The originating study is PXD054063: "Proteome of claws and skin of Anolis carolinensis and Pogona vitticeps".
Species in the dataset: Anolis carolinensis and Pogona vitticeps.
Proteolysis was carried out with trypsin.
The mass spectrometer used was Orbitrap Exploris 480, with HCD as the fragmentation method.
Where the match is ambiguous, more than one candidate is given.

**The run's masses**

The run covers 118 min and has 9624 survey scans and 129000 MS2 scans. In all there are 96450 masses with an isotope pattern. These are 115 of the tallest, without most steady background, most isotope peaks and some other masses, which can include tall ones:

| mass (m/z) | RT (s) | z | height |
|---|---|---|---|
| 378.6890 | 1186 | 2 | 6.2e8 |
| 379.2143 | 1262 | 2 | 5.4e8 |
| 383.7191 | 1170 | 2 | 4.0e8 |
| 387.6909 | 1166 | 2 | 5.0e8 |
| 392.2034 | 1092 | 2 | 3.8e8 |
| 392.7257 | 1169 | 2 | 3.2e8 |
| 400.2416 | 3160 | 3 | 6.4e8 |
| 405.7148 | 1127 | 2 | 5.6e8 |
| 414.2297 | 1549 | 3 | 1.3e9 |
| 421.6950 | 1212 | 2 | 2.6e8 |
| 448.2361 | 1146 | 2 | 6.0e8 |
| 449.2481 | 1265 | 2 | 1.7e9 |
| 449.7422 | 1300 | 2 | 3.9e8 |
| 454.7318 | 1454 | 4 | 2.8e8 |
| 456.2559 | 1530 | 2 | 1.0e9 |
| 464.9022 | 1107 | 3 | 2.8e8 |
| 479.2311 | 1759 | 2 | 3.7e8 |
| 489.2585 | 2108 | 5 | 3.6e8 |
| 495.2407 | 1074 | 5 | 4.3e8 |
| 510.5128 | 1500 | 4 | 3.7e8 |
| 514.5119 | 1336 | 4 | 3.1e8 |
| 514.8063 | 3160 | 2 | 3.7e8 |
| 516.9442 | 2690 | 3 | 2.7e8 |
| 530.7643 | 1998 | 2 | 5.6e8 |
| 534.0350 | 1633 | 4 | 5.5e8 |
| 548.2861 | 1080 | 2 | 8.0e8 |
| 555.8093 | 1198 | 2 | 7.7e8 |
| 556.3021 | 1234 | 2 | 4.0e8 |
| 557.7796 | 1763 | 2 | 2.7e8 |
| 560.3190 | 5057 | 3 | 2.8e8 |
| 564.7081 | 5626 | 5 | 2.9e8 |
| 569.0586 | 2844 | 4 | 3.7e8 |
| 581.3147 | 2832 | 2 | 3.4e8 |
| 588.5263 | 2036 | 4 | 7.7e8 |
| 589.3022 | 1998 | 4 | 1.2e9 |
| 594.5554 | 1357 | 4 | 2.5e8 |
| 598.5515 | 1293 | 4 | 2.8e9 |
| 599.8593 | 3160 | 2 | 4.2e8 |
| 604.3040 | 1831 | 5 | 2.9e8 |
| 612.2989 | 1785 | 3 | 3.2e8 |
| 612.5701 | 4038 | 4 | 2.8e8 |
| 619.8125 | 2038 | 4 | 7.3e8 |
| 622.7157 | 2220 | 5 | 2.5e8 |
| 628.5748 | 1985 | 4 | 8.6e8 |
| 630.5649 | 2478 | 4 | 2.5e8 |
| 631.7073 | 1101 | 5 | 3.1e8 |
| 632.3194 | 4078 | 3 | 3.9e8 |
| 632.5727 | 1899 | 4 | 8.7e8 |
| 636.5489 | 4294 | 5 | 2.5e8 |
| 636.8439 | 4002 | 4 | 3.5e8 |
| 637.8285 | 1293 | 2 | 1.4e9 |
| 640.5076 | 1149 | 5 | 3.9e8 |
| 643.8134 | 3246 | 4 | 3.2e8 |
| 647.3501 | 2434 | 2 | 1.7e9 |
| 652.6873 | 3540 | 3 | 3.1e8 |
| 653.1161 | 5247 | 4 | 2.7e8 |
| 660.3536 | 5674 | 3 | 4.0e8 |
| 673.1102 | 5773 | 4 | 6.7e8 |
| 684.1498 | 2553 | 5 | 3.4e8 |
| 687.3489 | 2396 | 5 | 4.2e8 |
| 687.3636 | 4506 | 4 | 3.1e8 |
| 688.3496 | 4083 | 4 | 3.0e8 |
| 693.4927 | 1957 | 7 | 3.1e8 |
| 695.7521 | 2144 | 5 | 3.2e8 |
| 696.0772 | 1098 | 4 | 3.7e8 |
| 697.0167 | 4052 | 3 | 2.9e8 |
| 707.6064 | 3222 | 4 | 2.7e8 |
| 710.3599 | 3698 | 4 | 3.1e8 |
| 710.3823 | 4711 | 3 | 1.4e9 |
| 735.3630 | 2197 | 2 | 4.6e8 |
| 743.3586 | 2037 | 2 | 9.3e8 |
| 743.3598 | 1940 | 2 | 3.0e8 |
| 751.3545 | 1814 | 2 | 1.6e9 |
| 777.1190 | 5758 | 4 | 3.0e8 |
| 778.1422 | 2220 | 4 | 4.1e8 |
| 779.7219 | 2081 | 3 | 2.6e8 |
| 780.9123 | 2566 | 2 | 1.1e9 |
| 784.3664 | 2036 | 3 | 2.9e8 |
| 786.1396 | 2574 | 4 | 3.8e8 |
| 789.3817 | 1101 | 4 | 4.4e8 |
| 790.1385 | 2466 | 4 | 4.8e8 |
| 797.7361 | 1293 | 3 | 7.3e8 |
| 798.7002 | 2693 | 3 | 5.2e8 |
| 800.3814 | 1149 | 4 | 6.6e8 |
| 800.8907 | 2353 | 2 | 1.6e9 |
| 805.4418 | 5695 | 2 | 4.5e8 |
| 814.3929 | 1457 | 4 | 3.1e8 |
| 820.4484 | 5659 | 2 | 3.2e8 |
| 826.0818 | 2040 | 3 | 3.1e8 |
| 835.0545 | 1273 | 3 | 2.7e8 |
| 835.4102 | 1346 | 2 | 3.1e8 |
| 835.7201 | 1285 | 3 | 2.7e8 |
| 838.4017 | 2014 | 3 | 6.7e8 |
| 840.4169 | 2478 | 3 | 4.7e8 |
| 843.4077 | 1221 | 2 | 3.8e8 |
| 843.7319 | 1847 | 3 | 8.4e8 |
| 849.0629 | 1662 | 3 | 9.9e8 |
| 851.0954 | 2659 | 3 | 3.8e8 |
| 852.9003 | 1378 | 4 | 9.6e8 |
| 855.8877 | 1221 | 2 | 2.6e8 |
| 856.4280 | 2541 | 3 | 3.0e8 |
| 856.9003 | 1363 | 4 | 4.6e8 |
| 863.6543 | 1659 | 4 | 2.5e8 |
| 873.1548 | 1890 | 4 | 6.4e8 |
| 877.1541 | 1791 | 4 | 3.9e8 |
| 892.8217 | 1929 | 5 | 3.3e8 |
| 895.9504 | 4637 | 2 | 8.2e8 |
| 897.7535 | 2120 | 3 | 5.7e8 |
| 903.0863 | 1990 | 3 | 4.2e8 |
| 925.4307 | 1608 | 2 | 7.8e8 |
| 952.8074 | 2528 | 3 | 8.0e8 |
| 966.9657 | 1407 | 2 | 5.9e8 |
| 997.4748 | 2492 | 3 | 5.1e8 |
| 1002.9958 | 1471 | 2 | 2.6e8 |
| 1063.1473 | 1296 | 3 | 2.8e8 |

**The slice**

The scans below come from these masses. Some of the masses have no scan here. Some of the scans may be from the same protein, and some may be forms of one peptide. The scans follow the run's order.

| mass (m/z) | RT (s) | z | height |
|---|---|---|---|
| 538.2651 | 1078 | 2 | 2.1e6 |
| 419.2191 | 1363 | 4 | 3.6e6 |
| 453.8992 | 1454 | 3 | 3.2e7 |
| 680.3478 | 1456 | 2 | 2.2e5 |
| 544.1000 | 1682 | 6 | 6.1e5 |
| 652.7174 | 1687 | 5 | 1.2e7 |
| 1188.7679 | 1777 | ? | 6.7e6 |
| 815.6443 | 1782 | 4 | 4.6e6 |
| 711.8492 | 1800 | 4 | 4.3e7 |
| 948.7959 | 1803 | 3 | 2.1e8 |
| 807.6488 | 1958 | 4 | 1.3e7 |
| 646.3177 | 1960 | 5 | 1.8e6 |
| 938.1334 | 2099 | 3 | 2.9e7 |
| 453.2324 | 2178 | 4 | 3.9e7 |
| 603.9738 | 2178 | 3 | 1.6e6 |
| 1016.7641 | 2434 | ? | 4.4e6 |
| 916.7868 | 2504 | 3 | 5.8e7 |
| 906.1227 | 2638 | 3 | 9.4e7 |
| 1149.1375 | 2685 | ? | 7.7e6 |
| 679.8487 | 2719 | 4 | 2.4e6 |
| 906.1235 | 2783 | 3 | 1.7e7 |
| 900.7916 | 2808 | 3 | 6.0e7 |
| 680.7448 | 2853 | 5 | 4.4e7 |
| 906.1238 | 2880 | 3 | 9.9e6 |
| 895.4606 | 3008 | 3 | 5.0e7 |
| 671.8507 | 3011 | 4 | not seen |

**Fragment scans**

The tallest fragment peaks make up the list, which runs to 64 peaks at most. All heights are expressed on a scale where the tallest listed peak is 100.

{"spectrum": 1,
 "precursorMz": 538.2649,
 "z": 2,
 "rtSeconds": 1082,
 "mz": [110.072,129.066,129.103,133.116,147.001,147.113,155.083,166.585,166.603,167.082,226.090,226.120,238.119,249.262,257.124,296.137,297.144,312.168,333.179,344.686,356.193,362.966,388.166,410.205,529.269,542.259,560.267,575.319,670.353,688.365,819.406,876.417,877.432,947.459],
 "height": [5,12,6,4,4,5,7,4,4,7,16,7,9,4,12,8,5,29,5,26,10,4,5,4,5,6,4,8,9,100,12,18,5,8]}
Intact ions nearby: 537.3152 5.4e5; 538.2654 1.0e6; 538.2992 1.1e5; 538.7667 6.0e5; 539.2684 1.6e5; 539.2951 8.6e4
Peak annotations: 147.113 (y1), 333.179 (y3), 575.319 (y6), 688.365 (y7), 344.686 (y7++), 819.406 (y8), 410.205 (y8++), 876.417 (y9), 947.459 (y10), 129.066 (b2), 257.124 (b4), 388.166 (b5), 129.103 (y1-H2O), 670.353 (y7-H2O), 356.193 (internal P(ox)GGK), 542.259 (internal P(ox)GGKGE)
Possible identities: {"GAAGMP(ox)GGKGEK": "probable, 90%"}
Protein: Collagen alpha-2(I) chain (COL1A2, A0ABM5GML4)

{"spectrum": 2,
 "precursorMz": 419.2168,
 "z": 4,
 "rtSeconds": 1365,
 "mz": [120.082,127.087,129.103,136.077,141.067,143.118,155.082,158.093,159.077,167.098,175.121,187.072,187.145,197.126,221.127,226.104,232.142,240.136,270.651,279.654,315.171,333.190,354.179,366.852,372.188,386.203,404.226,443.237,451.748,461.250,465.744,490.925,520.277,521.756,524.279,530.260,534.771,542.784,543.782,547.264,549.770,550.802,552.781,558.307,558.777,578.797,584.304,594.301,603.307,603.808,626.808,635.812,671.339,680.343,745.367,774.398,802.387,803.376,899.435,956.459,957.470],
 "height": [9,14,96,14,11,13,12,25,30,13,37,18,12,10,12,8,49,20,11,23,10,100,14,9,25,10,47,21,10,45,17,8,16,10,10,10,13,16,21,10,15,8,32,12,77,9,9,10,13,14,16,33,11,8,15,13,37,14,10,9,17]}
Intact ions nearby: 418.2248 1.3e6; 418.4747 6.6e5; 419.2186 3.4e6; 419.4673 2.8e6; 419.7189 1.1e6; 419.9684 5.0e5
Peak annotations: 175.121 (y1), 232.142 (y2), 333.190 (y3), 167.098 (y3++), 404.226 (y4), 461.250 (y5), 558.307 (y6), 279.654 (y6++), 524.279 (y10++), 552.781 (y11++), 603.307 (y12++), 680.343 (y14++), 187.072 (b2), 315.171 (b3), 372.188 (b4), 465.744 (b9++), 558.777 (b11++), 635.812 (b13++), 671.339 (b14++), 158.093 (y1-NH3), 443.237 (y5-H2O), 270.651 (y6-H2O++), 543.782 (y11-H2O++), 594.301 (y12-H2O++), 354.179 (b4-H2O), 549.770 (b11-H2O++), 626.808 (b13-H2O++), 159.077 (a2), 127.087 (internal GP-CO), 155.082 (internal GP), 120.082 (imm F), 603.808 (y12++ iso1)
Possible identities: {"GEKGPTGFRGEPGATGR": "secure, 99%"}
Protein: Collagen alpha-2(I) chain (COL1A2, A0ABM5GML4)

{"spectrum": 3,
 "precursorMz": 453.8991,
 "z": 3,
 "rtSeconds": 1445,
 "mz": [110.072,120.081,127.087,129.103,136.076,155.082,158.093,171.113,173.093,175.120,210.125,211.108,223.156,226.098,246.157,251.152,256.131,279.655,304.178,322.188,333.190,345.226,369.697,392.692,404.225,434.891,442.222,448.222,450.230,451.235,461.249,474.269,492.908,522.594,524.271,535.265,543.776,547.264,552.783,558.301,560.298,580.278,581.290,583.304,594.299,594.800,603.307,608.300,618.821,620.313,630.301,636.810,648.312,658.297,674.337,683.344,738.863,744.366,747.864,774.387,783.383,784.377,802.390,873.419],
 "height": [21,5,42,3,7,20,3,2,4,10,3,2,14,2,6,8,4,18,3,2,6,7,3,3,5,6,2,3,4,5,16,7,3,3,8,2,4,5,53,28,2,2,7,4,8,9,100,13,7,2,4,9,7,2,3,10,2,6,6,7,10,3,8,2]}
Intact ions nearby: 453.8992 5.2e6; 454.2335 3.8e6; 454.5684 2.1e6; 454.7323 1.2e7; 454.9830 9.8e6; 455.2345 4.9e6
Compared with scan 2, this peptide measures about 314.16 Da lighter. Recurring here: that scan's y3, y4, y5, y6, y6++, y10++, y11++ and y12++.
Peak annotations: 175.120 (y1), 333.190 (y3), 404.225 (y4), 461.249 (y5), 558.301 (y6), 279.655 (y6++), 744.366 (y8), 524.271 (y10++), 552.783 (y11++), 603.307 (y12++), 434.891 (y13+++), 155.082 (b2), 256.131 (b3), 802.390 (b8), 158.093 (y1-NH3), 442.222 (y9-NH3++), 543.776 (y11-H2O++), 594.299 (y12-H2O++), 784.377 (b8-H2O), 392.692 (b8-H2O++), 127.087 (a2), 774.387 (a8), 448.222 (precursor-NH3+++), 173.093 (internal AT), 304.178 (internal FR), 120.081 (imm F), 594.800 (y12-H2O++ iso1)
Possible identities: {"GPTGFRGEPGATGR": "secure, 99%"}
Protein: Collagen alpha-2(I) chain (COL1A2, A0ABM5GML4)
Probable co-eluting peptide: HIAEEADRKYEEVAR, charge 4, m/z 454.73; its peaks: 246.157 (y2), 251.152 (b2), 322.188 (b3), 345.226 (y3), 451.235 (b4), 474.269 (y4), 580.278 (b5)

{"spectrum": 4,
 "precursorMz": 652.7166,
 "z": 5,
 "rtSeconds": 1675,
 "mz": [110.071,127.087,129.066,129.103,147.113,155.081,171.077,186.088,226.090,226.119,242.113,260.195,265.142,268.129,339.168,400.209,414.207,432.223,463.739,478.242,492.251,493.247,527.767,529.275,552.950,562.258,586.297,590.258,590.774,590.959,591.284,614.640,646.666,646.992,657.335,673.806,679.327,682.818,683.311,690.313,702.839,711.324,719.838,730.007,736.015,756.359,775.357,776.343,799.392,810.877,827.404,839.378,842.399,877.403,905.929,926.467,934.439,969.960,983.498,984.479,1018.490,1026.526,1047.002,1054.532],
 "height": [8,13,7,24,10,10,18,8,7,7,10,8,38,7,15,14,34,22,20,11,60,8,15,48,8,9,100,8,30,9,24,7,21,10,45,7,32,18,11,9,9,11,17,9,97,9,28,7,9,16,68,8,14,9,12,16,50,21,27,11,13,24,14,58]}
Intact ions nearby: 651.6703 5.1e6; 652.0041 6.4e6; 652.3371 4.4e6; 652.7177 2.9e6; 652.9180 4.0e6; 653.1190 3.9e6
Peak annotations: 432.223 (y4), 529.275 (y5), 265.142 (y5++), 657.335 (y7), 905.929 (y20++), 934.439 (y21++), 969.960 (y22++), 1018.490 (y23++), 679.327 (y23+++), 1047.002 (y24++), 736.015 (y25+++), 586.297 (b6), 756.359 (b8), 827.404 (b9), 414.207 (b9++), 926.467 (b10), 463.739 (b10++), 983.498 (b11), 492.251 (b11++), 1054.532 (b12), 527.767 (b12++), 127.087 (internal GP-CO), 129.066 (internal GA), 155.081 (internal GP), 171.077 (internal P(ox)G), 186.088 (internal GQ), 226.119 (internal GPA), 242.113 (internal P(ox)GA), 268.129 (internal P(ox)GP), 339.168 (internal AP(ox)GP)
Possible identities: {"DGSRGIP(ox)GAVGAP(ox)GPAGGAGERGEAGP(ox)AGQAGPP(ox)GSR": "outside chance, 35%"}
Protein: Collagen alpha-2(I) chain (COL1A2, A0ABM5GML4), if the peptide is right

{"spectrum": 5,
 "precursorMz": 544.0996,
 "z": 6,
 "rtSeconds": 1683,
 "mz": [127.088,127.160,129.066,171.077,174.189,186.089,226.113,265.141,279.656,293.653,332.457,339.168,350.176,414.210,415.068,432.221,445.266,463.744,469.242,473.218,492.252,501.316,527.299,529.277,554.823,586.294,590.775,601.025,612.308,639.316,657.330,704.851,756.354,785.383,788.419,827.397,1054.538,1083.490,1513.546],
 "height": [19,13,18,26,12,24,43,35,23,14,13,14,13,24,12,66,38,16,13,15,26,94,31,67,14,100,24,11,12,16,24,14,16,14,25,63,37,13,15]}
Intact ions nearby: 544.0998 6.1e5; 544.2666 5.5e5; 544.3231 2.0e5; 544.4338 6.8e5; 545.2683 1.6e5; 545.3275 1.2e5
Peak annotations: 432.221 (y4), 529.277 (y5), 265.141 (y5++), 657.330 (y7), 785.383 (y8), 473.218 (b5), 586.294 (b6), 293.653 (b6++), 350.176 (b7++), 756.354 (b8), 827.397 (b9), 414.210 (b9++), 463.744 (b10++), 492.252 (b11++), 1054.538 (b12), 704.851 (b16++), 639.316 (y7-H2O), 129.066 (internal GA), 171.077 (internal P(ox)G), 186.089 (internal GQ), 339.168 (internal AGPP(ox)), 469.242 (internal P(ox)GAVGA)
Possible identities: {"DGSRGIP(ox)GAVGAP(ox)GP(ox)AGGAGERGEAGPAGQAGPP(ox)GSR": "outside chance, 25%", "DGSRGIP(ox)GAVGAP(ox)GPAGGAGERGEAGP(ox)AGQAGPP(ox)GSR": "outside chance, 10%"}
Protein: Collagen alpha-2(I) chain (COL1A2, A0ABM5GML4), if the peptide is right

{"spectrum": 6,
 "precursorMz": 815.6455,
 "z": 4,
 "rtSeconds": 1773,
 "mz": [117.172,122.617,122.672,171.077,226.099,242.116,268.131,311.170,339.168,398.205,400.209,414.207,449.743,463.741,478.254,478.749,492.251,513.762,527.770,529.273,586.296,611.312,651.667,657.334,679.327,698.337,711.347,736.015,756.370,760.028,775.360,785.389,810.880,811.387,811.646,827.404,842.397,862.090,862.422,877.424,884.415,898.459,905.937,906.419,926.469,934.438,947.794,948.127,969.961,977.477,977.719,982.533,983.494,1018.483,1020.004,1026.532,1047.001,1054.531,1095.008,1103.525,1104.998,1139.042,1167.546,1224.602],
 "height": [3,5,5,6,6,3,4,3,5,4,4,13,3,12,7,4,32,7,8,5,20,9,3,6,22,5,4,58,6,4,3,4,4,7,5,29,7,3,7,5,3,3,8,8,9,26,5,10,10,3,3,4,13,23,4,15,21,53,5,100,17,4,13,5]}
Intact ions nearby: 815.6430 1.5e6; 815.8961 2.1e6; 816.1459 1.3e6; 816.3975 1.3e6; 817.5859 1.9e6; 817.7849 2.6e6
Peak annotations: 529.273 (y5), 657.334 (y7), 785.389 (y8), 513.762 (y11++), 877.424 (y19++), 905.937 (y20++), 934.438 (y21++), 969.961 (y22++), 1018.483 (y23++), 679.327 (y23+++), 1047.001 (y24++), 698.337 (y24+++), 1103.525 (y25++), 736.015 (y25+++), 1139.042 (y26++), 1167.546 (y27++), 586.296 (b6), 756.370 (b8), 827.404 (b9), 414.207 (b9++), 926.469 (b10), 463.741 (b10++), 983.494 (b11), 492.251 (b11++), 1054.531 (b12), 527.770 (b12++), 1224.602 (b14), 1095.008 (y25-NH3++), 1026.532 (a12), 811.387 (precursor-NH3++++), 171.077 (internal P(ox)G), 242.116 (internal P(ox)GA), 268.131 (internal P(ox)GP), 339.168 (internal AP(ox)GP), 398.205 (internal P(ox)GAVG)
Possible identities: {"DGSRGIP(ox)GAVGAP(ox)GPAGGAGERGEAGP(ox)AGQAGPP(ox)GSR": "outside chance, 30%"}
Protein: Collagen alpha-2(I) chain (COL1A2, A0ABM5GML4), if the peptide is right

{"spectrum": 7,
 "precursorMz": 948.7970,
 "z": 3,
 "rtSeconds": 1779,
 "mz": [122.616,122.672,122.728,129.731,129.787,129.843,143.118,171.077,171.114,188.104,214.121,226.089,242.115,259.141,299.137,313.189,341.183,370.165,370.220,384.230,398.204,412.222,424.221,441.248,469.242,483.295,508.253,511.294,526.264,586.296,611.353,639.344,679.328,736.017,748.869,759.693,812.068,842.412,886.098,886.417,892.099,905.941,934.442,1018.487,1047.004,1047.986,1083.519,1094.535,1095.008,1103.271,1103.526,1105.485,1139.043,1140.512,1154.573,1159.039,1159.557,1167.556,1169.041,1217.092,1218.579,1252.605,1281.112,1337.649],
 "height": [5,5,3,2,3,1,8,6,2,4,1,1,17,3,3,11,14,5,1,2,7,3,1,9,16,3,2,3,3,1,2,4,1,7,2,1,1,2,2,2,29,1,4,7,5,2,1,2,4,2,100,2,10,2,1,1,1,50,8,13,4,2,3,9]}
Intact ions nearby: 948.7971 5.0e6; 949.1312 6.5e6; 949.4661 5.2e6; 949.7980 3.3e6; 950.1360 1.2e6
Peak annotations: 586.296 (y6), 842.412 (y9), 1083.519 (y12), 1154.573 (y13), 748.869 (y16++), 905.941 (y20++), 934.442 (y21++), 1018.487 (y23++), 1047.004 (y24++), 1103.526 (y25++), 1139.043 (y26++), 1167.556 (y27++), 1217.092 (y28++), 1252.605 (y29++), 1281.112 (y30++), 1337.649 (y31++), 892.099 (y31+++), 171.114 (b2), 341.183 (b4), 412.222 (b5), 511.294 (b6), 639.344 (b8), 1094.535 (b26++), 1095.008 (y25-NH3++), 1159.039 (y27-NH3++), 143.118 (a2), 313.189 (a4), 384.230 (a5), 483.295 (a6), 611.353 (a8), 171.077 (internal P(ox)G), 242.115 (internal P(ox)GA), 299.137 (internal GAP(ox)G), 398.204 (internal P(ox)GAVG), 469.242 (internal P(ox)GAVGA)
Possible identities: {"GIP(ox)GAVGAP(ox)GPAGGAGERGEAGP(ox)AGQAGPP(ox)GSR": "favoured, 70%"}
Protein: Collagen alpha-2(I) chain (COL1A2, A0ABM5GML4), if the peptide is right

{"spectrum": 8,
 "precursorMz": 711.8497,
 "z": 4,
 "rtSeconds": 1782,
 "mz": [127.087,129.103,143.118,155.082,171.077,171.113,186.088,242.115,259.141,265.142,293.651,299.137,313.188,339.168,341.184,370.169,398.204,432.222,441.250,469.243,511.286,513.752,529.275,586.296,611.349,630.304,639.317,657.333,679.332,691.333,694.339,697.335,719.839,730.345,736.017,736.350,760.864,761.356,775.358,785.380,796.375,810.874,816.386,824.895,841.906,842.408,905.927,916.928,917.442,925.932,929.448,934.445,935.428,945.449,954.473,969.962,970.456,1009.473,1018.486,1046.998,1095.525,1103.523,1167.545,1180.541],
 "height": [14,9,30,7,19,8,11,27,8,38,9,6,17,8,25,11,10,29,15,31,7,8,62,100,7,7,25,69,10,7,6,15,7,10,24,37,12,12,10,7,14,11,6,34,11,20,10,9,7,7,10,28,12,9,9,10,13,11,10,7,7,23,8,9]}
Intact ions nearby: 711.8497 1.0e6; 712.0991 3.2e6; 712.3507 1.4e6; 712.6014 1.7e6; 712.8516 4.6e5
Peak annotations: 432.222 (y4), 529.275 (y5), 265.142 (y5++), 586.296 (y6), 293.651 (y6++), 657.333 (y7), 842.408 (y9), 513.752 (y11++), 841.906 (y18++), 905.927 (y20++), 934.445 (y21++), 969.962 (y22++), 1018.486 (y23++), 679.332 (y23+++), 1046.998 (y24++), 1103.523 (y25++), 736.017 (y25+++), 1167.545 (y27++), 171.113 (b2), 341.184 (b4), 511.286 (b6), 639.317 (y7-H2O), 1009.473 (y11-NH3), 925.932 (y21-NH3++), 143.118 (a2), 313.188 (a4), 127.087 (internal GP-CO), 155.082 (internal GP), 171.077 (internal P(ox)G), 186.088 (internal GQ), 242.115 (internal P(ox)GA), 299.137 (internal GAP(ox)G), 339.168 (internal AP(ox)GP), 398.204 (internal P(ox)GAVG), 469.243 (internal P(ox)GAVGA), 736.350 (y25+++ iso1), 970.456 (y22++ iso1)
Possible identities: {"GIP(ox)GAVGAP(ox)GPAGGAGERGEAGP(ox)AGQAGPP(ox)GSR": "favoured, 70%"}
Protein: Collagen alpha-2(I) chain (COL1A2, A0ABM5GML4), if the peptide is right

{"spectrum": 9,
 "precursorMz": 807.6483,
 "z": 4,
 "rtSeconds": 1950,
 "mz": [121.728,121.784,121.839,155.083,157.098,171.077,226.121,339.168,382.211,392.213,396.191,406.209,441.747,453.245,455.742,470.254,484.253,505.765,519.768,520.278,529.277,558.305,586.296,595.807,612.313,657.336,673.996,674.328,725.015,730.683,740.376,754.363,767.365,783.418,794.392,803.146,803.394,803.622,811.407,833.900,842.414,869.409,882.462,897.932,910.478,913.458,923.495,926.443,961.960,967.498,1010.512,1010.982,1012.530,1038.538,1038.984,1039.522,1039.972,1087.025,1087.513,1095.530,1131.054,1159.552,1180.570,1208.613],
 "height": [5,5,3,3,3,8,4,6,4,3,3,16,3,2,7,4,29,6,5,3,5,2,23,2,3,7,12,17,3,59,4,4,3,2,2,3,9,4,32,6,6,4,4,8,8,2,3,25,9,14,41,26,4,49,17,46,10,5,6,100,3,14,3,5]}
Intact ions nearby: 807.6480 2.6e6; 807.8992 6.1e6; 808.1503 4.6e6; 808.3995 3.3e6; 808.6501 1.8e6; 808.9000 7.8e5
Peak annotations: 529.277 (y5), 657.336 (y7), 842.414 (y9), 913.458 (y10), 1010.512 (y11), 833.900 (y18++), 869.409 (y19++), 897.932 (y20++), 926.443 (y21++), 961.960 (y22++), 673.996 (y23+++), 1038.984 (y24++), 1095.530 (y25++), 730.683 (y25+++), 1131.054 (y26++), 754.363 (y26+++), 1159.552 (y27++), 586.296 (b6), 740.376 (b8), 811.407 (b9), 406.209 (b9++), 910.478 (b10), 455.742 (b10++), 967.498 (b11), 484.253 (b11++), 1038.538 (b12), 519.768 (b12++), 1208.613 (b14), 1087.025 (y25-NH3++), 794.392 (b9-NH3), 595.807 (b14-H2O++), 558.305 (a6), 783.418 (a9), 803.146 (precursor-H2O++++), 803.394 (precursor-NH3++++), 155.083 (internal PG), 157.098 (internal VG), 171.077 (internal P(ox)G), 226.121 (internal PGA), 339.168 (internal AP(ox)GP), 382.211 (internal PGAVG), 396.191 (internal P(ox)GPAG), 453.245 (internal PGAVGA), 674.328 (y23+++ iso1)
Possible identities: {"DGSRGIPGAVGAP(ox)GPAGGAGERGEAGPAGQAGPP(ox)GSR": "favoured, 70%"}
Protein: Collagen alpha-2(I) chain (COL1A2, A0ABM5GML4), if the peptide is right

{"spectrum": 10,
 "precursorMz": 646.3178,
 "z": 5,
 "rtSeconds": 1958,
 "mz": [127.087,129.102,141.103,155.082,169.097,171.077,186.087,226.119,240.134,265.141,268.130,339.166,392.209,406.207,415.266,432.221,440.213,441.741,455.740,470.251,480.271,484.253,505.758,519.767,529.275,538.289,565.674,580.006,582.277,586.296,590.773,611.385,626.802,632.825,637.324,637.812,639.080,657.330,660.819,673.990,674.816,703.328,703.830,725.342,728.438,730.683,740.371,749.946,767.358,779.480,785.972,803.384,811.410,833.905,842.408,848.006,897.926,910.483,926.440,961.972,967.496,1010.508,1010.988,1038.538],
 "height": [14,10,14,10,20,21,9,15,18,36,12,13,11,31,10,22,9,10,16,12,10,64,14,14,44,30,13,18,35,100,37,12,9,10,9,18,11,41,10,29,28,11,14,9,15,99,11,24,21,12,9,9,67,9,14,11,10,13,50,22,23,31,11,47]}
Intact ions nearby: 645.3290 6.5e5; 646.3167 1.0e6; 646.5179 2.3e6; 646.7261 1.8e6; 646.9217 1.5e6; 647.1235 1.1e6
Peak annotations: 432.221 (y4), 529.275 (y5), 265.141 (y5++), 657.330 (y7), 842.408 (y9), 1010.508 (y11), 505.758 (y11++), 833.905 (y18++), 897.926 (y20++), 926.440 (y21++), 961.972 (y22++), 673.990 (y23+++), 730.683 (y25+++), 586.296 (b6), 740.371 (b8), 811.410 (b9), 406.207 (b9++), 910.483 (b10), 455.740 (b10++), 967.496 (b11), 484.253 (b11++), 1038.538 (b12), 519.767 (b12++), 127.087 (internal PG-CO), 141.103 (internal PA-CO), 155.082 (internal PG), 169.097 (internal PA), 171.077 (internal P(ox)G), 186.087 (internal GQ), 226.119 (internal PGA), 268.130 (internal P(ox)GP), 339.166 (internal AP(ox)GP)
Possible identities: {"DGSRGIPGAVGAP(ox)GPAGGAGERGEAGPAGQAGPP(ox)GSR": "outside chance, 35%"}
Protein: Collagen alpha-2(I) chain (COL1A2, A0ABM5GML4), if the peptide is right

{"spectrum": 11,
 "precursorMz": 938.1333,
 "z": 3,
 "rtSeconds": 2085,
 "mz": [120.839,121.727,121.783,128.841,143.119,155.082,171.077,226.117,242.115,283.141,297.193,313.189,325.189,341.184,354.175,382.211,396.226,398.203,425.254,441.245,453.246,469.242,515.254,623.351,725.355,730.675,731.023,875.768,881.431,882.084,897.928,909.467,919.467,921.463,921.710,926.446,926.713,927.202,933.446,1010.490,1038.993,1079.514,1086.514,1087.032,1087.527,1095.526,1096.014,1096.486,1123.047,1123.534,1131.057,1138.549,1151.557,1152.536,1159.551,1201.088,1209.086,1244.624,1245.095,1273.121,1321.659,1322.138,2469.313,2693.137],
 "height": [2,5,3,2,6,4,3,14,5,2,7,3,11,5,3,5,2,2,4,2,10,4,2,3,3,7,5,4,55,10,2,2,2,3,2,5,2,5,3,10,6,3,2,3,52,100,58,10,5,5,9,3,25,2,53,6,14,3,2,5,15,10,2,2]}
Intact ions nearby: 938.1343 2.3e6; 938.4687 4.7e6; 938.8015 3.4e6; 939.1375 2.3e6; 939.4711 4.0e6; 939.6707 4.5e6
Peak annotations: 1010.490 (y11), 1138.549 (y13), 897.928 (y20++), 926.446 (y21++), 1038.993 (y24++), 1095.526 (y25++), 1131.057 (y26++), 1159.551 (y27++), 1209.086 (y28++), 1244.624 (y29++), 1273.121 (y30++), 1321.659 (y31++), 881.431 (y31+++), 325.189 (b4), 396.226 (b5), 623.351 (b8), 1086.514 (y25-H2O++), 143.119 (a2), 297.193 (a4), 242.115 (internal GAP(ox)), 283.141 (internal GPAG), 341.184 (internal VGAP(ox)), 382.211 (internal PGAVG), 453.246 (internal PGAVGA)
Possible identities: {"GIPGAVGAP(ox)GPAGGAGERGEAGPAGQAGPP(ox)GSR": "outside chance, 35%"}
Protein: Collagen alpha-2(I) chain (COL1A2, A0ABM5GML4), if the peptide is right

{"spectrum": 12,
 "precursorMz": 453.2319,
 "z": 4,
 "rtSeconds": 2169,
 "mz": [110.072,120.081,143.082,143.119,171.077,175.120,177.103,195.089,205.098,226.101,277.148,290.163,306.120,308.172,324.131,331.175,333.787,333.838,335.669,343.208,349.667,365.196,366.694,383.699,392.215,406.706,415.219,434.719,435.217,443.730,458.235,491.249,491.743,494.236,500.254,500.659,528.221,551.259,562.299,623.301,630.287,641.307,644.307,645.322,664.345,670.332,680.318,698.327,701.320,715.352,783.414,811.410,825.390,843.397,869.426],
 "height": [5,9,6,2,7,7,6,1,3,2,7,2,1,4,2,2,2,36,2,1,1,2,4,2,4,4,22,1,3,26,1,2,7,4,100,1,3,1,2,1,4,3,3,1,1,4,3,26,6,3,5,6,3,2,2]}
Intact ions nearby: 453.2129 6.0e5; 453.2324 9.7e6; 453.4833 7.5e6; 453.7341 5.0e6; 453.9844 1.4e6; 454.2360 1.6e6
Peak annotations: 175.120 (y1), 331.175 (y6++), 366.694 (y7++), 415.219 (y8++), 277.148 (y8+++), 443.730 (y9++), 500.254 (y10++), 333.838 (y10+++), 308.172 (b3), 365.196 (b4), 494.236 (b5), 641.307 (b6), 698.327 (b7), 349.667 (b7++), 811.410 (b8), 491.249 (b10++), 644.307 (y6-NH3), 715.352 (y7-NH3), 406.706 (y8-NH3++), 869.426 (y9-NH3), 434.719 (y9-H2O++), 435.217 (y9-NH3++), 491.743 (y10-NH3++), 290.163 (b3-H2O), 623.301 (b6-H2O), 680.318 (b7-H2O), 143.119 (a2), 670.332 (a7), 783.414 (a8), 143.082 (internal P(ox)G-CO), 171.077 (internal P(ox)G), 177.103 (internal FG-CO), 195.089 (internal HG), 205.098 (internal FG), 306.120 (internal HGE-H2O), 324.131 (internal HGE), 110.072 (imm H), 120.081 (imm F)
Possible identities: {"GIHGEFGLP(ox)GPAGSRGER": "probable, 90%"}
Protein: Collagen alpha-2(I) chain (COL1A2, A0ABM5GML4)

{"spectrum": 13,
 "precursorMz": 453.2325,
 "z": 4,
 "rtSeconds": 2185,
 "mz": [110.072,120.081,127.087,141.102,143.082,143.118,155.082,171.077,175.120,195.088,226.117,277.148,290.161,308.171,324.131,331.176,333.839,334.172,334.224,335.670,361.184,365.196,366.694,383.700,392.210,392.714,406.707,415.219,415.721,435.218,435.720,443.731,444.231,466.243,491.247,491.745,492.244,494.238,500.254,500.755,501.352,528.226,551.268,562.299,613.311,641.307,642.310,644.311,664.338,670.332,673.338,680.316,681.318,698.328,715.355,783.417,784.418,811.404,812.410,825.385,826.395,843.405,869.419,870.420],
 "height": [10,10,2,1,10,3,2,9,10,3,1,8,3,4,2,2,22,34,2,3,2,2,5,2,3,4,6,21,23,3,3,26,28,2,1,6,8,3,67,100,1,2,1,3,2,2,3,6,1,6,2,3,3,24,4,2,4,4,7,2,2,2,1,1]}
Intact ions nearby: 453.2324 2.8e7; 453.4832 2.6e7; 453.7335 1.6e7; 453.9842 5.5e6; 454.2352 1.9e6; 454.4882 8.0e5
The same precursor as scan 12 and at about the same time. Shared peaks include that scan's y1, y6++, y7++, y8++, y8+++, y9++, y10++ and y10+++.
Peak annotations: 175.120 (y1), 361.184 (y3), 331.176 (y6++), 366.694 (y7++), 415.219 (y8++), 277.148 (y8+++), 443.731 (y9++), 500.254 (y10++), 333.839 (y10+++), 308.171 (b3), 365.196 (b4), 494.238 (b5), 641.307 (b6), 698.328 (b7), 491.247 (b10++), 644.311 (y6-NH3), 715.355 (y7-NH3), 812.410 (y8-NH3), 406.707 (y8-NH3++), 869.419 (y9-NH3), 435.218 (y9-NH3++), 491.745 (y10-NH3++), 290.161 (b3-H2O), 680.316 (b7-H2O), 143.118 (a2), 466.243 (a5), 613.311 (a6), 670.332 (a7), 127.087 (internal GP-CO), 143.082 (internal P(ox)G-CO), 155.082 (internal GP), 171.077 (internal P(ox)G), 195.088 (internal HG), 324.131 (internal HGE), 110.072 (imm H), 120.081 (imm F), 435.720 (y9-NH3++ iso1), 444.231 (y9++ iso1), 870.420 (y9-NH3 iso1)
Possible identities: {"GIHGEFGLP(ox)GPAGSRGER": "probable, 90%"}
Protein: Collagen alpha-2(I) chain (COL1A2, A0ABM5GML4)

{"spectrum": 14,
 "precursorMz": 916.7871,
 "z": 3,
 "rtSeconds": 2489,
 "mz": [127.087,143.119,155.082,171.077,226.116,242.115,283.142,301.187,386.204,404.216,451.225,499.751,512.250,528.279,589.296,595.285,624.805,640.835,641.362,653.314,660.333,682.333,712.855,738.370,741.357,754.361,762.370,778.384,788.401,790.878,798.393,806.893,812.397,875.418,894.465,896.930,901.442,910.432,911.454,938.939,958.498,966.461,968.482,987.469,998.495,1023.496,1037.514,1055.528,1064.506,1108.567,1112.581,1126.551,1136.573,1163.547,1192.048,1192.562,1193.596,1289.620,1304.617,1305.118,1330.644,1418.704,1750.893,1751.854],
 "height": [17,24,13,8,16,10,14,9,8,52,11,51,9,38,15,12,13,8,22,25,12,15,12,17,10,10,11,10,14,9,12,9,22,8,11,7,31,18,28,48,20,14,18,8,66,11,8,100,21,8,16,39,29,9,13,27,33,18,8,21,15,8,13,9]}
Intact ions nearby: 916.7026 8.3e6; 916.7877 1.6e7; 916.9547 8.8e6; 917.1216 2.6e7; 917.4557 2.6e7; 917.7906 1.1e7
Peak annotations: 998.495 (y11), 499.751 (y11++), 1055.528 (y12), 1126.551 (y13), 1330.644 (y15), 778.384 (y17++), 806.893 (y18++), 1289.620 (y28++), 812.397 (b8), 911.454 (b9), 968.482 (b10), 1136.573 (b12), 1193.596 (b13), 1418.704 (b15), 738.370 (b16++), 143.119 (a2), 242.115 (internal AGP(ox)), 283.142 (internal GPQ)
Possible identities: {"GIP(ox)GERGEVGPAGPQGFAGP(ox)P(ox)GAAGQP(ox)GAK": "outside chance, 35%"}
Protein: Collagen alpha-2(I) chain (COL1A2, A0ABM5GML4), if the peptide is right

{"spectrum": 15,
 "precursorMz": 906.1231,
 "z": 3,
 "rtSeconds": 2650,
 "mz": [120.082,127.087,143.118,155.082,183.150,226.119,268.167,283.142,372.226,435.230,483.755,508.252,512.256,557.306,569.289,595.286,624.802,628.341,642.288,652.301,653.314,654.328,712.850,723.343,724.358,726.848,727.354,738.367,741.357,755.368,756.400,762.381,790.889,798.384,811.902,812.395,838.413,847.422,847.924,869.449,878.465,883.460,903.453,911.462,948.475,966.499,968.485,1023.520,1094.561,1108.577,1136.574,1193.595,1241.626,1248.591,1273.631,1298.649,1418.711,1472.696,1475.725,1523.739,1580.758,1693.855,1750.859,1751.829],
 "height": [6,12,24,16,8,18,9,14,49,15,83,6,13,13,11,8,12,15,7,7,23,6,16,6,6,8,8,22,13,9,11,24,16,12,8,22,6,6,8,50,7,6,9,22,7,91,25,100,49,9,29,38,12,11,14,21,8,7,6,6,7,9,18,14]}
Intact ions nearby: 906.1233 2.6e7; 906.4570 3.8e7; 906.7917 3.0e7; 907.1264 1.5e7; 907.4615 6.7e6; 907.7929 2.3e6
Peak annotations: 372.226 (y4), 557.306 (y6), 628.341 (y7), 756.400 (y9), 869.449 (y10), 435.230 (y10++), 966.499 (y11), 483.755 (y11++), 1023.520 (y12), 1094.561 (y13), 1241.626 (y14), 1298.649 (y15), 762.381 (y17++), 790.889 (y18++), 903.453 (y21++), 1273.631 (y28++), 812.395 (b8), 911.462 (b9), 968.485 (b10), 1136.574 (b12), 1193.595 (b13), 1418.711 (b15), 1475.725 (b16), 738.367 (b16++), 811.902 (b17++), 1693.855 (b18), 847.422 (b18++), 1750.859 (b19), 838.413 (b18-H2O++), 143.118 (a2), 883.460 (a9), 1108.577 (a12), 127.087 (internal GP-CO), 155.082 (internal GP), 226.119 (internal PQ), 283.142 (internal GPQ), 508.252 (internal PAGPQG), 642.288 (internal P(ox)GERGE), 120.082 (imm F), 847.924 (b18++ iso1)
Possible identities: {"GIP(ox)GERGEVGPAGPQGFAGPP(ox)GAAGQPGAK": "uncertain, 50%"}
Protein: Collagen alpha-2(I) chain (COL1A2, A0ABM5GML4), if the peptide is right

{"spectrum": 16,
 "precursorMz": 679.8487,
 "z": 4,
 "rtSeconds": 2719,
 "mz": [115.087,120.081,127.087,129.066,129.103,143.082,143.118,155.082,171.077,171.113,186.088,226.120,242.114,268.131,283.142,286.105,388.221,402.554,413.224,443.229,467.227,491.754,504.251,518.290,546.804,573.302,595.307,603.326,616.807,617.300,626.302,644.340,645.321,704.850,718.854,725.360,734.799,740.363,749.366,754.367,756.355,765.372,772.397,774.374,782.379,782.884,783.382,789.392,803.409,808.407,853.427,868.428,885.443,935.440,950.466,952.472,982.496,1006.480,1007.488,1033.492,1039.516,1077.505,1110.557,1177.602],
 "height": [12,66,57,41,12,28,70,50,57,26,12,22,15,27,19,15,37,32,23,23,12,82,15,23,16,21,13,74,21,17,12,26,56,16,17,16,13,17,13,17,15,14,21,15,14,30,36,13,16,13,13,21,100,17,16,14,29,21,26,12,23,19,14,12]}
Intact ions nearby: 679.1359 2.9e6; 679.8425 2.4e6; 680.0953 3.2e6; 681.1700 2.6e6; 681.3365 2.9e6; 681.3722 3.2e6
Peak annotations: 388.221 (y4), 573.302 (y6), 644.340 (y7), 772.397 (y9), 885.443 (y10), 443.229 (y10++), 982.496 (y11), 491.754 (y11++), 1039.516 (y12), 1110.557 (y13), 171.113 (b2), 1177.602 (b13), 129.103 (y1-H2O), 868.428 (y10-NH3), 143.118 (a2), 226.120 (internal GPA), 242.114 (internal P(ox)GA), 268.131 (internal GPP(ox)), 283.142 (internal GPQ), 467.227 (internal PP(ox)GAAG), 120.081 (imm F)
Possible identities: {"GIPGERGEVGPAGPQGFAGPP(ox)GAAGQP(ox)GAK": "uncertain, 40%"}
Protein: Collagen alpha-2(I) chain (COL1A2, A0ABM5GML4), if the peptide is right

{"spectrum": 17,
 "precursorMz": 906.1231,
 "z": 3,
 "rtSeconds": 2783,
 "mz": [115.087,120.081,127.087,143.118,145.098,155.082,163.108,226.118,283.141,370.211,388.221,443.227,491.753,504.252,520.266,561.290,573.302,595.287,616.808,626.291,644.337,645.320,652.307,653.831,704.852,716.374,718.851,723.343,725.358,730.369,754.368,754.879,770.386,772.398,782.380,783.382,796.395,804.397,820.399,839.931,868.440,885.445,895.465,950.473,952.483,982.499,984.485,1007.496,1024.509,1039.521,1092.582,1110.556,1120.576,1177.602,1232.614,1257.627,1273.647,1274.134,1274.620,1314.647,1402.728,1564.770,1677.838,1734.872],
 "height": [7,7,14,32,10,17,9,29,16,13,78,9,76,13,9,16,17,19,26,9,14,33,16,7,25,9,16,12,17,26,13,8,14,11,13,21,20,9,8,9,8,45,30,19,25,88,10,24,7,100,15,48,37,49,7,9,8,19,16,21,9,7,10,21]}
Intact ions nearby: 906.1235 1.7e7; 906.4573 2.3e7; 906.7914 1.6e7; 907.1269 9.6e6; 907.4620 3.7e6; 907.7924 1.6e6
Peak annotations: 388.221 (y4), 573.302 (y6), 644.337 (y7), 772.398 (y9), 885.445 (y10), 443.227 (y10++), 982.499 (y11), 491.753 (y11++), 1039.521 (y12), 520.266 (y12++), 1110.556 (y13), 1257.627 (y14), 1314.647 (y15), 770.386 (y17++), 796.395 (b8), 895.465 (b9), 952.483 (b10), 1120.576 (b12), 1177.602 (b13), 1402.728 (b15), 730.369 (b16++), 1677.838 (b18), 1734.872 (b19), 370.211 (y4-H2O), 143.118 (a2), 1092.582 (a12), 127.087 (internal PG-CO), 155.082 (internal PG), 226.118 (internal PQ), 283.141 (internal GPQ), 626.291 (internal PGERGE), 120.081 (imm F)
Possible identities: {"GIPGERGEVGPAGPQGFAGPP(ox)GAAGQP(ox)GAK": "favoured, 75%"}
Protein: Collagen alpha-2(I) chain (COL1A2, A0ABM5GML4), if the peptide is right

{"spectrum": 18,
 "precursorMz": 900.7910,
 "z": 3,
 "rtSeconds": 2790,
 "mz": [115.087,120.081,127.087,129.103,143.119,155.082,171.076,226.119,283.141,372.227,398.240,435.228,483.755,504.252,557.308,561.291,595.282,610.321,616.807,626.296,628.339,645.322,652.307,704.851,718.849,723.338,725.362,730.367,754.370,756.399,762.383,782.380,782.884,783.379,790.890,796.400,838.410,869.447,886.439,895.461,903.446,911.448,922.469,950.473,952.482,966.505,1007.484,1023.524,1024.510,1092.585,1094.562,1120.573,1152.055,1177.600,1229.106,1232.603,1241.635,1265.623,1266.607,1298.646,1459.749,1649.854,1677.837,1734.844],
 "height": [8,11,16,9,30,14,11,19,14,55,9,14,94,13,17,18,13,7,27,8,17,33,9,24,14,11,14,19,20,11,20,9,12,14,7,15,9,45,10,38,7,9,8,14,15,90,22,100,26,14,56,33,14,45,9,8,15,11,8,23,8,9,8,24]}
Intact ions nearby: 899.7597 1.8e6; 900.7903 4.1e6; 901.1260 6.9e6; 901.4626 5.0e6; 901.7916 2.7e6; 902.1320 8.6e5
Peak annotations: 372.227 (y4), 557.308 (y6), 628.339 (y7), 756.399 (y9), 869.447 (y10), 435.228 (y10++), 966.505 (y11), 483.755 (y11++), 1023.524 (y12), 1094.562 (y13), 1241.635 (y14), 1298.646 (y15), 762.383 (y17++), 790.890 (y18++), 903.446 (y21++), 1265.623 (y28++), 610.321 (b6), 796.400 (b8), 895.461 (b9), 952.482 (b10), 1120.573 (b12), 1177.600 (b13), 1459.749 (b16), 730.367 (b16++), 1677.837 (b18), 1734.844 (b19), 129.103 (y1-H2O), 782.380 (y18-NH3++), 143.119 (a2), 1092.585 (a12), 127.087 (internal PG-CO), 155.082 (internal PG), 171.076 (internal P(ox)G), 226.119 (internal PQ), 283.141 (internal GPQ), 120.081 (imm F), 782.884 (y18-NH3++ iso1), 783.379 (y18-NH3++ iso2)
Possible identities: {"GIPGERGEVGPAGPQGFAGPP(ox)GAAGQPGAK": "probable, 90%"}
Protein: Collagen alpha-2(I) chain (COL1A2, A0ABM5GML4)

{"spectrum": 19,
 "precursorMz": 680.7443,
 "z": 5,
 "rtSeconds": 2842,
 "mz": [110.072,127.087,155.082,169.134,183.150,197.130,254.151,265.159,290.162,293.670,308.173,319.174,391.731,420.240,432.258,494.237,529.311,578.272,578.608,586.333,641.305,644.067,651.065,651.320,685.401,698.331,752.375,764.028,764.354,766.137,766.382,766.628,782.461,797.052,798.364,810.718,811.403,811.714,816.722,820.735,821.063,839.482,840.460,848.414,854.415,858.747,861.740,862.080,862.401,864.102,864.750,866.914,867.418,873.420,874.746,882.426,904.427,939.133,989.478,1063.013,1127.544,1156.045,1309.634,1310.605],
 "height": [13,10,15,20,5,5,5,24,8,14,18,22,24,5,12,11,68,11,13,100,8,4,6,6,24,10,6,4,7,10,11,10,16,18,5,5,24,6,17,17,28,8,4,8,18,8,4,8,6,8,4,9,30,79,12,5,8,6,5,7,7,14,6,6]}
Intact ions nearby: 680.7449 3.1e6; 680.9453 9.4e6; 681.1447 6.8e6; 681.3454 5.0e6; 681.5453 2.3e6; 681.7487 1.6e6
Peak annotations: 319.174 (y3), 432.258 (y4), 529.311 (y5), 265.159 (y5++), 586.333 (y6), 293.670 (y6++), 685.401 (y7), 782.461 (y8), 391.731 (y8++), 839.482 (y9), 420.240 (y9++), 308.173 (b3), 494.237 (b5), 641.305 (b6), 698.331 (b7), 797.052 (b25+++), 820.735 (b26+++), 854.415 (b27+++), 1309.634 (b28++), 873.420 (b28+++), 290.162 (b3-H2O), 127.087 (internal GP-CO), 155.082 (internal GP), 169.134 (internal PV-CO), 197.130 (internal PV), 254.151 (internal GPV), 110.072 (imm H), 821.063 (b26+++ iso1)
Possible identities: {"GIHGEFGLP(ox)GPAGSRGERGPP(ox)GESGATGPVGPIGSR": "outside chance, 30%"}
Protein: Collagen alpha-2(I) chain (COL1A2, A0ABM5GML4), if the peptide is right

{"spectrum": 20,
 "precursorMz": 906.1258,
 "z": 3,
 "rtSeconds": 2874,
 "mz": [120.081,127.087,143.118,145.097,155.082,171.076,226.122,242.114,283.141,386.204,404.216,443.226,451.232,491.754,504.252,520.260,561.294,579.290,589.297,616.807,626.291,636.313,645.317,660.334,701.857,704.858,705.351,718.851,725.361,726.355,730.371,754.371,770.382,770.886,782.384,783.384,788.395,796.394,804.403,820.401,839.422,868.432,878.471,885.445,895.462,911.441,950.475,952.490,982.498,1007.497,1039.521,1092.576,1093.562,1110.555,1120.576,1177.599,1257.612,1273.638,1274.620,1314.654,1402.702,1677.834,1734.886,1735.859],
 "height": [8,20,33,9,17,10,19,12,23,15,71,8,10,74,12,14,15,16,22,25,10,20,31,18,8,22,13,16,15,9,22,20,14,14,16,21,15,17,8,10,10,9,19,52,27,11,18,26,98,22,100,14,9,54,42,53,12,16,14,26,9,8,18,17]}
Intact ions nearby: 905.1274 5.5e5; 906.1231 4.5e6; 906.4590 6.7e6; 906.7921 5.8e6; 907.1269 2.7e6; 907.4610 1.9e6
Peak annotations: none made
Possible identities: no reliable match

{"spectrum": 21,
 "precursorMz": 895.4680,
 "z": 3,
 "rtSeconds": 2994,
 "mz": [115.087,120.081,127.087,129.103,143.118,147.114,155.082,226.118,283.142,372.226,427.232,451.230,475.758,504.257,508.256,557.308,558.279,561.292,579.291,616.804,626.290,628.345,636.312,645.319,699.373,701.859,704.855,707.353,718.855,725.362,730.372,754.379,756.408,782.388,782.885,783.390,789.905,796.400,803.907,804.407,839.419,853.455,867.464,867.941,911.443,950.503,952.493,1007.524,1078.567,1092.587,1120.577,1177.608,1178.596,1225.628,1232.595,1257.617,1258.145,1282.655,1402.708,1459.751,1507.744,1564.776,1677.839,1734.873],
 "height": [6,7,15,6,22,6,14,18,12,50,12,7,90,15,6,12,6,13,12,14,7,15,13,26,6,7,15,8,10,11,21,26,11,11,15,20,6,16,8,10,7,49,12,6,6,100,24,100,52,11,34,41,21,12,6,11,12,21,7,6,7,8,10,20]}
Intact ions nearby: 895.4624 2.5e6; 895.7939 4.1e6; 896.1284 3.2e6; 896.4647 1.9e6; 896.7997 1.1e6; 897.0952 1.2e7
Compared with scan 18, this peptide measures about 15.97 Da lighter. Recurring here: that scan's b16, b16++, b18, b19, y4, y6, y7 and y9. Moved by the same mass, divided by the ion's charge: that scan's y10++ to 427.232, y11++ to 475.758, y15 to 1282.655, y28++ to 1257.617.
Peak annotations: 147.114 (y1), 372.226 (y4), 557.308 (y6), 628.345 (y7), 699.373 (y8), 756.408 (y9), 853.455 (y10), 427.232 (y10++), 950.503 (y11), 475.758 (y11++), 1007.524 (y12), 1078.567 (y13), 1225.628 (y14), 1282.655 (y15), 1507.744 (y17), 754.379 (y17++), 1564.776 (y18), 782.885 (y18++), 1257.617 (y28++), 796.400 (b8), 952.493 (b10), 1120.577 (b12), 1177.608 (b13), 1402.708 (b15), 701.859 (b15++), 1459.751 (b16), 730.372 (b16++), 803.907 (b17++), 1677.839 (b18), 839.419 (b18++), 1734.873 (b19), 867.941 (b19++), 129.103 (y1-H2O), 143.118 (a2), 1092.587 (a12), 127.087 (internal PG-CO), 155.082 (internal PG), 226.118 (internal PQ), 283.142 (internal GPQ), 451.230 (internal PAGPQ), 508.256 (internal PAGPQG), 626.290 (internal PGERGE), 120.081 (imm F), 783.390 (y18++ iso1), 804.407 (b17++ iso1)
Possible identities: {"GIPGERGEVGPAGPQGFAGPPGAAGQPGAK": "probable, 90%"}
Protein: Collagen alpha-2(I) chain (COL1A2, A0ABM5GML4)

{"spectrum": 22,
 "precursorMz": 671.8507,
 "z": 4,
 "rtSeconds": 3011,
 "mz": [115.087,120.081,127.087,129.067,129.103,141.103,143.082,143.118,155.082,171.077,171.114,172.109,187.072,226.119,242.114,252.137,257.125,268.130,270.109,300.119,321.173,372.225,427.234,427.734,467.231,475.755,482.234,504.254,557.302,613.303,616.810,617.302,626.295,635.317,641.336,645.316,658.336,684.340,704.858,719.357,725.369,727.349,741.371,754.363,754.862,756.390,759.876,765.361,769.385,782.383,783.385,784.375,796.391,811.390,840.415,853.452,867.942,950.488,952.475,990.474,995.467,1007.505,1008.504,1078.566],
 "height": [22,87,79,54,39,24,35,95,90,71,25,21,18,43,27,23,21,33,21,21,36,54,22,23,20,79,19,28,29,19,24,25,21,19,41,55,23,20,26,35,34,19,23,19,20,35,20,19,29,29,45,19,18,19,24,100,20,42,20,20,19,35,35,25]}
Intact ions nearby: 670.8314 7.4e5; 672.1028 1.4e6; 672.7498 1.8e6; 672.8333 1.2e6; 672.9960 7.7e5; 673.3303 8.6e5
The same neutral mass as scan 21, at another charge and at about the same time. The peaks in common include scan 21's y4, y6, y9, y10, y10++, y11, y11++ and y13.
Peak annotations: 372.225 (y4), 557.302 (y6), 756.390 (y9), 853.452 (y10), 427.234 (y10++), 950.488 (y11), 475.755 (y11++), 1078.566 (y13), 171.114 (b2), 796.391 (b8), 952.475 (b10), 867.942 (b19++), 129.103 (y1-H2O), 143.118 (a2), 226.119 (internal GPA), 257.125 (internal AGQ), 482.234 (internal PGAAGQ), 120.081 (imm F), 427.734 (y10++ iso1)
Possible identities: {"GIPGERGEVGPAGPQGFAGPPGAAGQPGAK": "probable, 90%"}
Protein: Collagen alpha-2(I) chain (COL1A2, A0ABM5GML4)

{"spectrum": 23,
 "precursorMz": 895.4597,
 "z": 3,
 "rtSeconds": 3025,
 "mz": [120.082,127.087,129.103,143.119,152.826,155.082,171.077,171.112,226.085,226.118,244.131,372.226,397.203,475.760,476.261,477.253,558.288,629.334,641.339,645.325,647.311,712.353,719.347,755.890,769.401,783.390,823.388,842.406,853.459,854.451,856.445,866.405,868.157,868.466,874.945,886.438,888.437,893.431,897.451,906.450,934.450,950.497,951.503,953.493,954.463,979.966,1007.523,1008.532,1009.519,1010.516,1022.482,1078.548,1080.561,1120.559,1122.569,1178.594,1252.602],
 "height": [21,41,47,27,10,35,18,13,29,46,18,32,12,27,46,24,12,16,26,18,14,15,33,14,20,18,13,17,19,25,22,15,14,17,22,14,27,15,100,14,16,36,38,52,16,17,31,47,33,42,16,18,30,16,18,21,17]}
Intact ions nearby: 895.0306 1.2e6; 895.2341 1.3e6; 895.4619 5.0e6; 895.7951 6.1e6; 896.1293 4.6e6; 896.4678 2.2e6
The same neutral mass as scan 22, in a different charge state and at about the same time. The peaks in common include that scan's b2, y4, y10, y11, y11++ and y13.
Peak annotations: 372.226 (y4), 853.459 (y10), 950.497 (y11), 475.760 (y11++), 1007.523 (y12), 1078.548 (y13), 1009.519 (y23++), 171.112 (b2), 1120.559 (b12), 129.103 (y1-H2O), 143.119 (a2), 120.082 (imm F), 951.503 (y11 iso1)
Possible identities: {"GIPGERGEVGPAGPQGFAGPPGAAGQPGAK": "probable, 90%"}
Protein: Collagen alpha-2(I) chain (COL1A2, A0ABM5GML4)

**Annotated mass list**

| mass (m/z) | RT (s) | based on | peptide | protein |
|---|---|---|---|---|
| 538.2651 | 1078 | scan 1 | GAAGMP(ox)GGKGEK | COL1A2 |
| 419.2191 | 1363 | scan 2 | GEKGPTGFRGEPGATGR | COL1A2 |
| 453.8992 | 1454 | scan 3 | GPTGFRGEPGATGR | COL1A2 |
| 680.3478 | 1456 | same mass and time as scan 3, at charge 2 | GPTGFRGEPGATGR | COL1A2 |
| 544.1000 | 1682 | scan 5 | DGSRGIP(ox)GAVGAP(ox)GP(ox)AGGAGERGEAGPAGQAGPP(ox)GSR (only a guess) | COL1A2, if the peptide is right |
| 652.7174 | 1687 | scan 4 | DGSRGIP(ox)GAVGAP(ox)GPAGGAGERGEAGP(ox)AGQAGPP(ox)GSR (only a guess) | COL1A2, if the peptide is right |
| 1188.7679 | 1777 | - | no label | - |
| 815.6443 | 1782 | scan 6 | DGSRGIP(ox)GAVGAP(ox)GPAGGAGERGEAGP(ox)AGQAGPP(ox)GSR (only a guess) | COL1A2, if the peptide is right |
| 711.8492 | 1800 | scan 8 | GIP(ox)GAVGAP(ox)GPAGGAGERGEAGP(ox)AGQAGPP(ox)GSR (uncertain) | COL1A2, if the peptide is right |
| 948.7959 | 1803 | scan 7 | GIP(ox)GAVGAP(ox)GPAGGAGERGEAGP(ox)AGQAGPP(ox)GSR (uncertain) | COL1A2, if the peptide is right |
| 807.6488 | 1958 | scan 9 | DGSRGIPGAVGAP(ox)GPAGGAGERGEAGPAGQAGPP(ox)GSR (uncertain) | COL1A2, if the peptide is right |
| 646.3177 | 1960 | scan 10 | DGSRGIPGAVGAP(ox)GPAGGAGERGEAGPAGQAGPP(ox)GSR (only a guess) | COL1A2, if the peptide is right |
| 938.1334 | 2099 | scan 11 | GIPGAVGAP(ox)GPAGGAGERGEAGPAGQAGPP(ox)GSR (only a guess) | COL1A2, if the peptide is right |
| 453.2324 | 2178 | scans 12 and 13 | GIHGEFGLP(ox)GPAGSRGER | COL1A2 |
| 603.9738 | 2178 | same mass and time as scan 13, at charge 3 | GIHGEFGLP(ox)GPAGSRGER | COL1A2 |
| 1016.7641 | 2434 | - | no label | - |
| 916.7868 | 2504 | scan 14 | GIP(ox)GERGEVGPAGPQGFAGP(ox)P(ox)GAAGQP(ox)GAK (only a guess) | COL1A2, if the peptide is right |
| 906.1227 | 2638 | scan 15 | GIP(ox)GERGEVGPAGPQGFAGPP(ox)GAAGQPGAK (uncertain) | COL1A2, if the peptide is right |
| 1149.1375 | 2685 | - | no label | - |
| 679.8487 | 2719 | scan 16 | GIPGERGEVGPAGPQGFAGPP(ox)GAAGQP(ox)GAK (only a guess) | COL1A2, if the peptide is right |
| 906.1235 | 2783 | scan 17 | GIPGERGEVGPAGPQGFAGPP(ox)GAAGQP(ox)GAK (uncertain) | COL1A2, if the peptide is right |
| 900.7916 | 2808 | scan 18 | GIPGERGEVGPAGPQGFAGPP(ox)GAAGQPGAK | COL1A2 |
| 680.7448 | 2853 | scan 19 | GIHGEFGLP(ox)GPAGSRGERGPP(ox)GESGATGPVGPIGSR (only a guess) | COL1A2, if the peptide is right |
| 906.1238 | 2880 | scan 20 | no label | - |
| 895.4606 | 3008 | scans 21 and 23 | GIPGERGEVGPAGPQGFAGPPGAAGQPGAK | COL1A2 |
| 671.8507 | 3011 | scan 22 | GIPGERGEVGPAGPQGFAGPPGAAGQPGAK | COL1A2 |

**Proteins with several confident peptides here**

- Scans 1, 2, 3, 12, 13, 18, 21, 22 and 23: 5 peptides of Collagen alpha-2(I) chain (COL1A2, A0ABM5GML4). These scans cover residues 555-572, 627-652 and 690-719 of its 1345 residues. Scans 4, 5, 6, 7, 8, 9, 10, 11, 14, 15, 16, 17 and 19 may belong here too.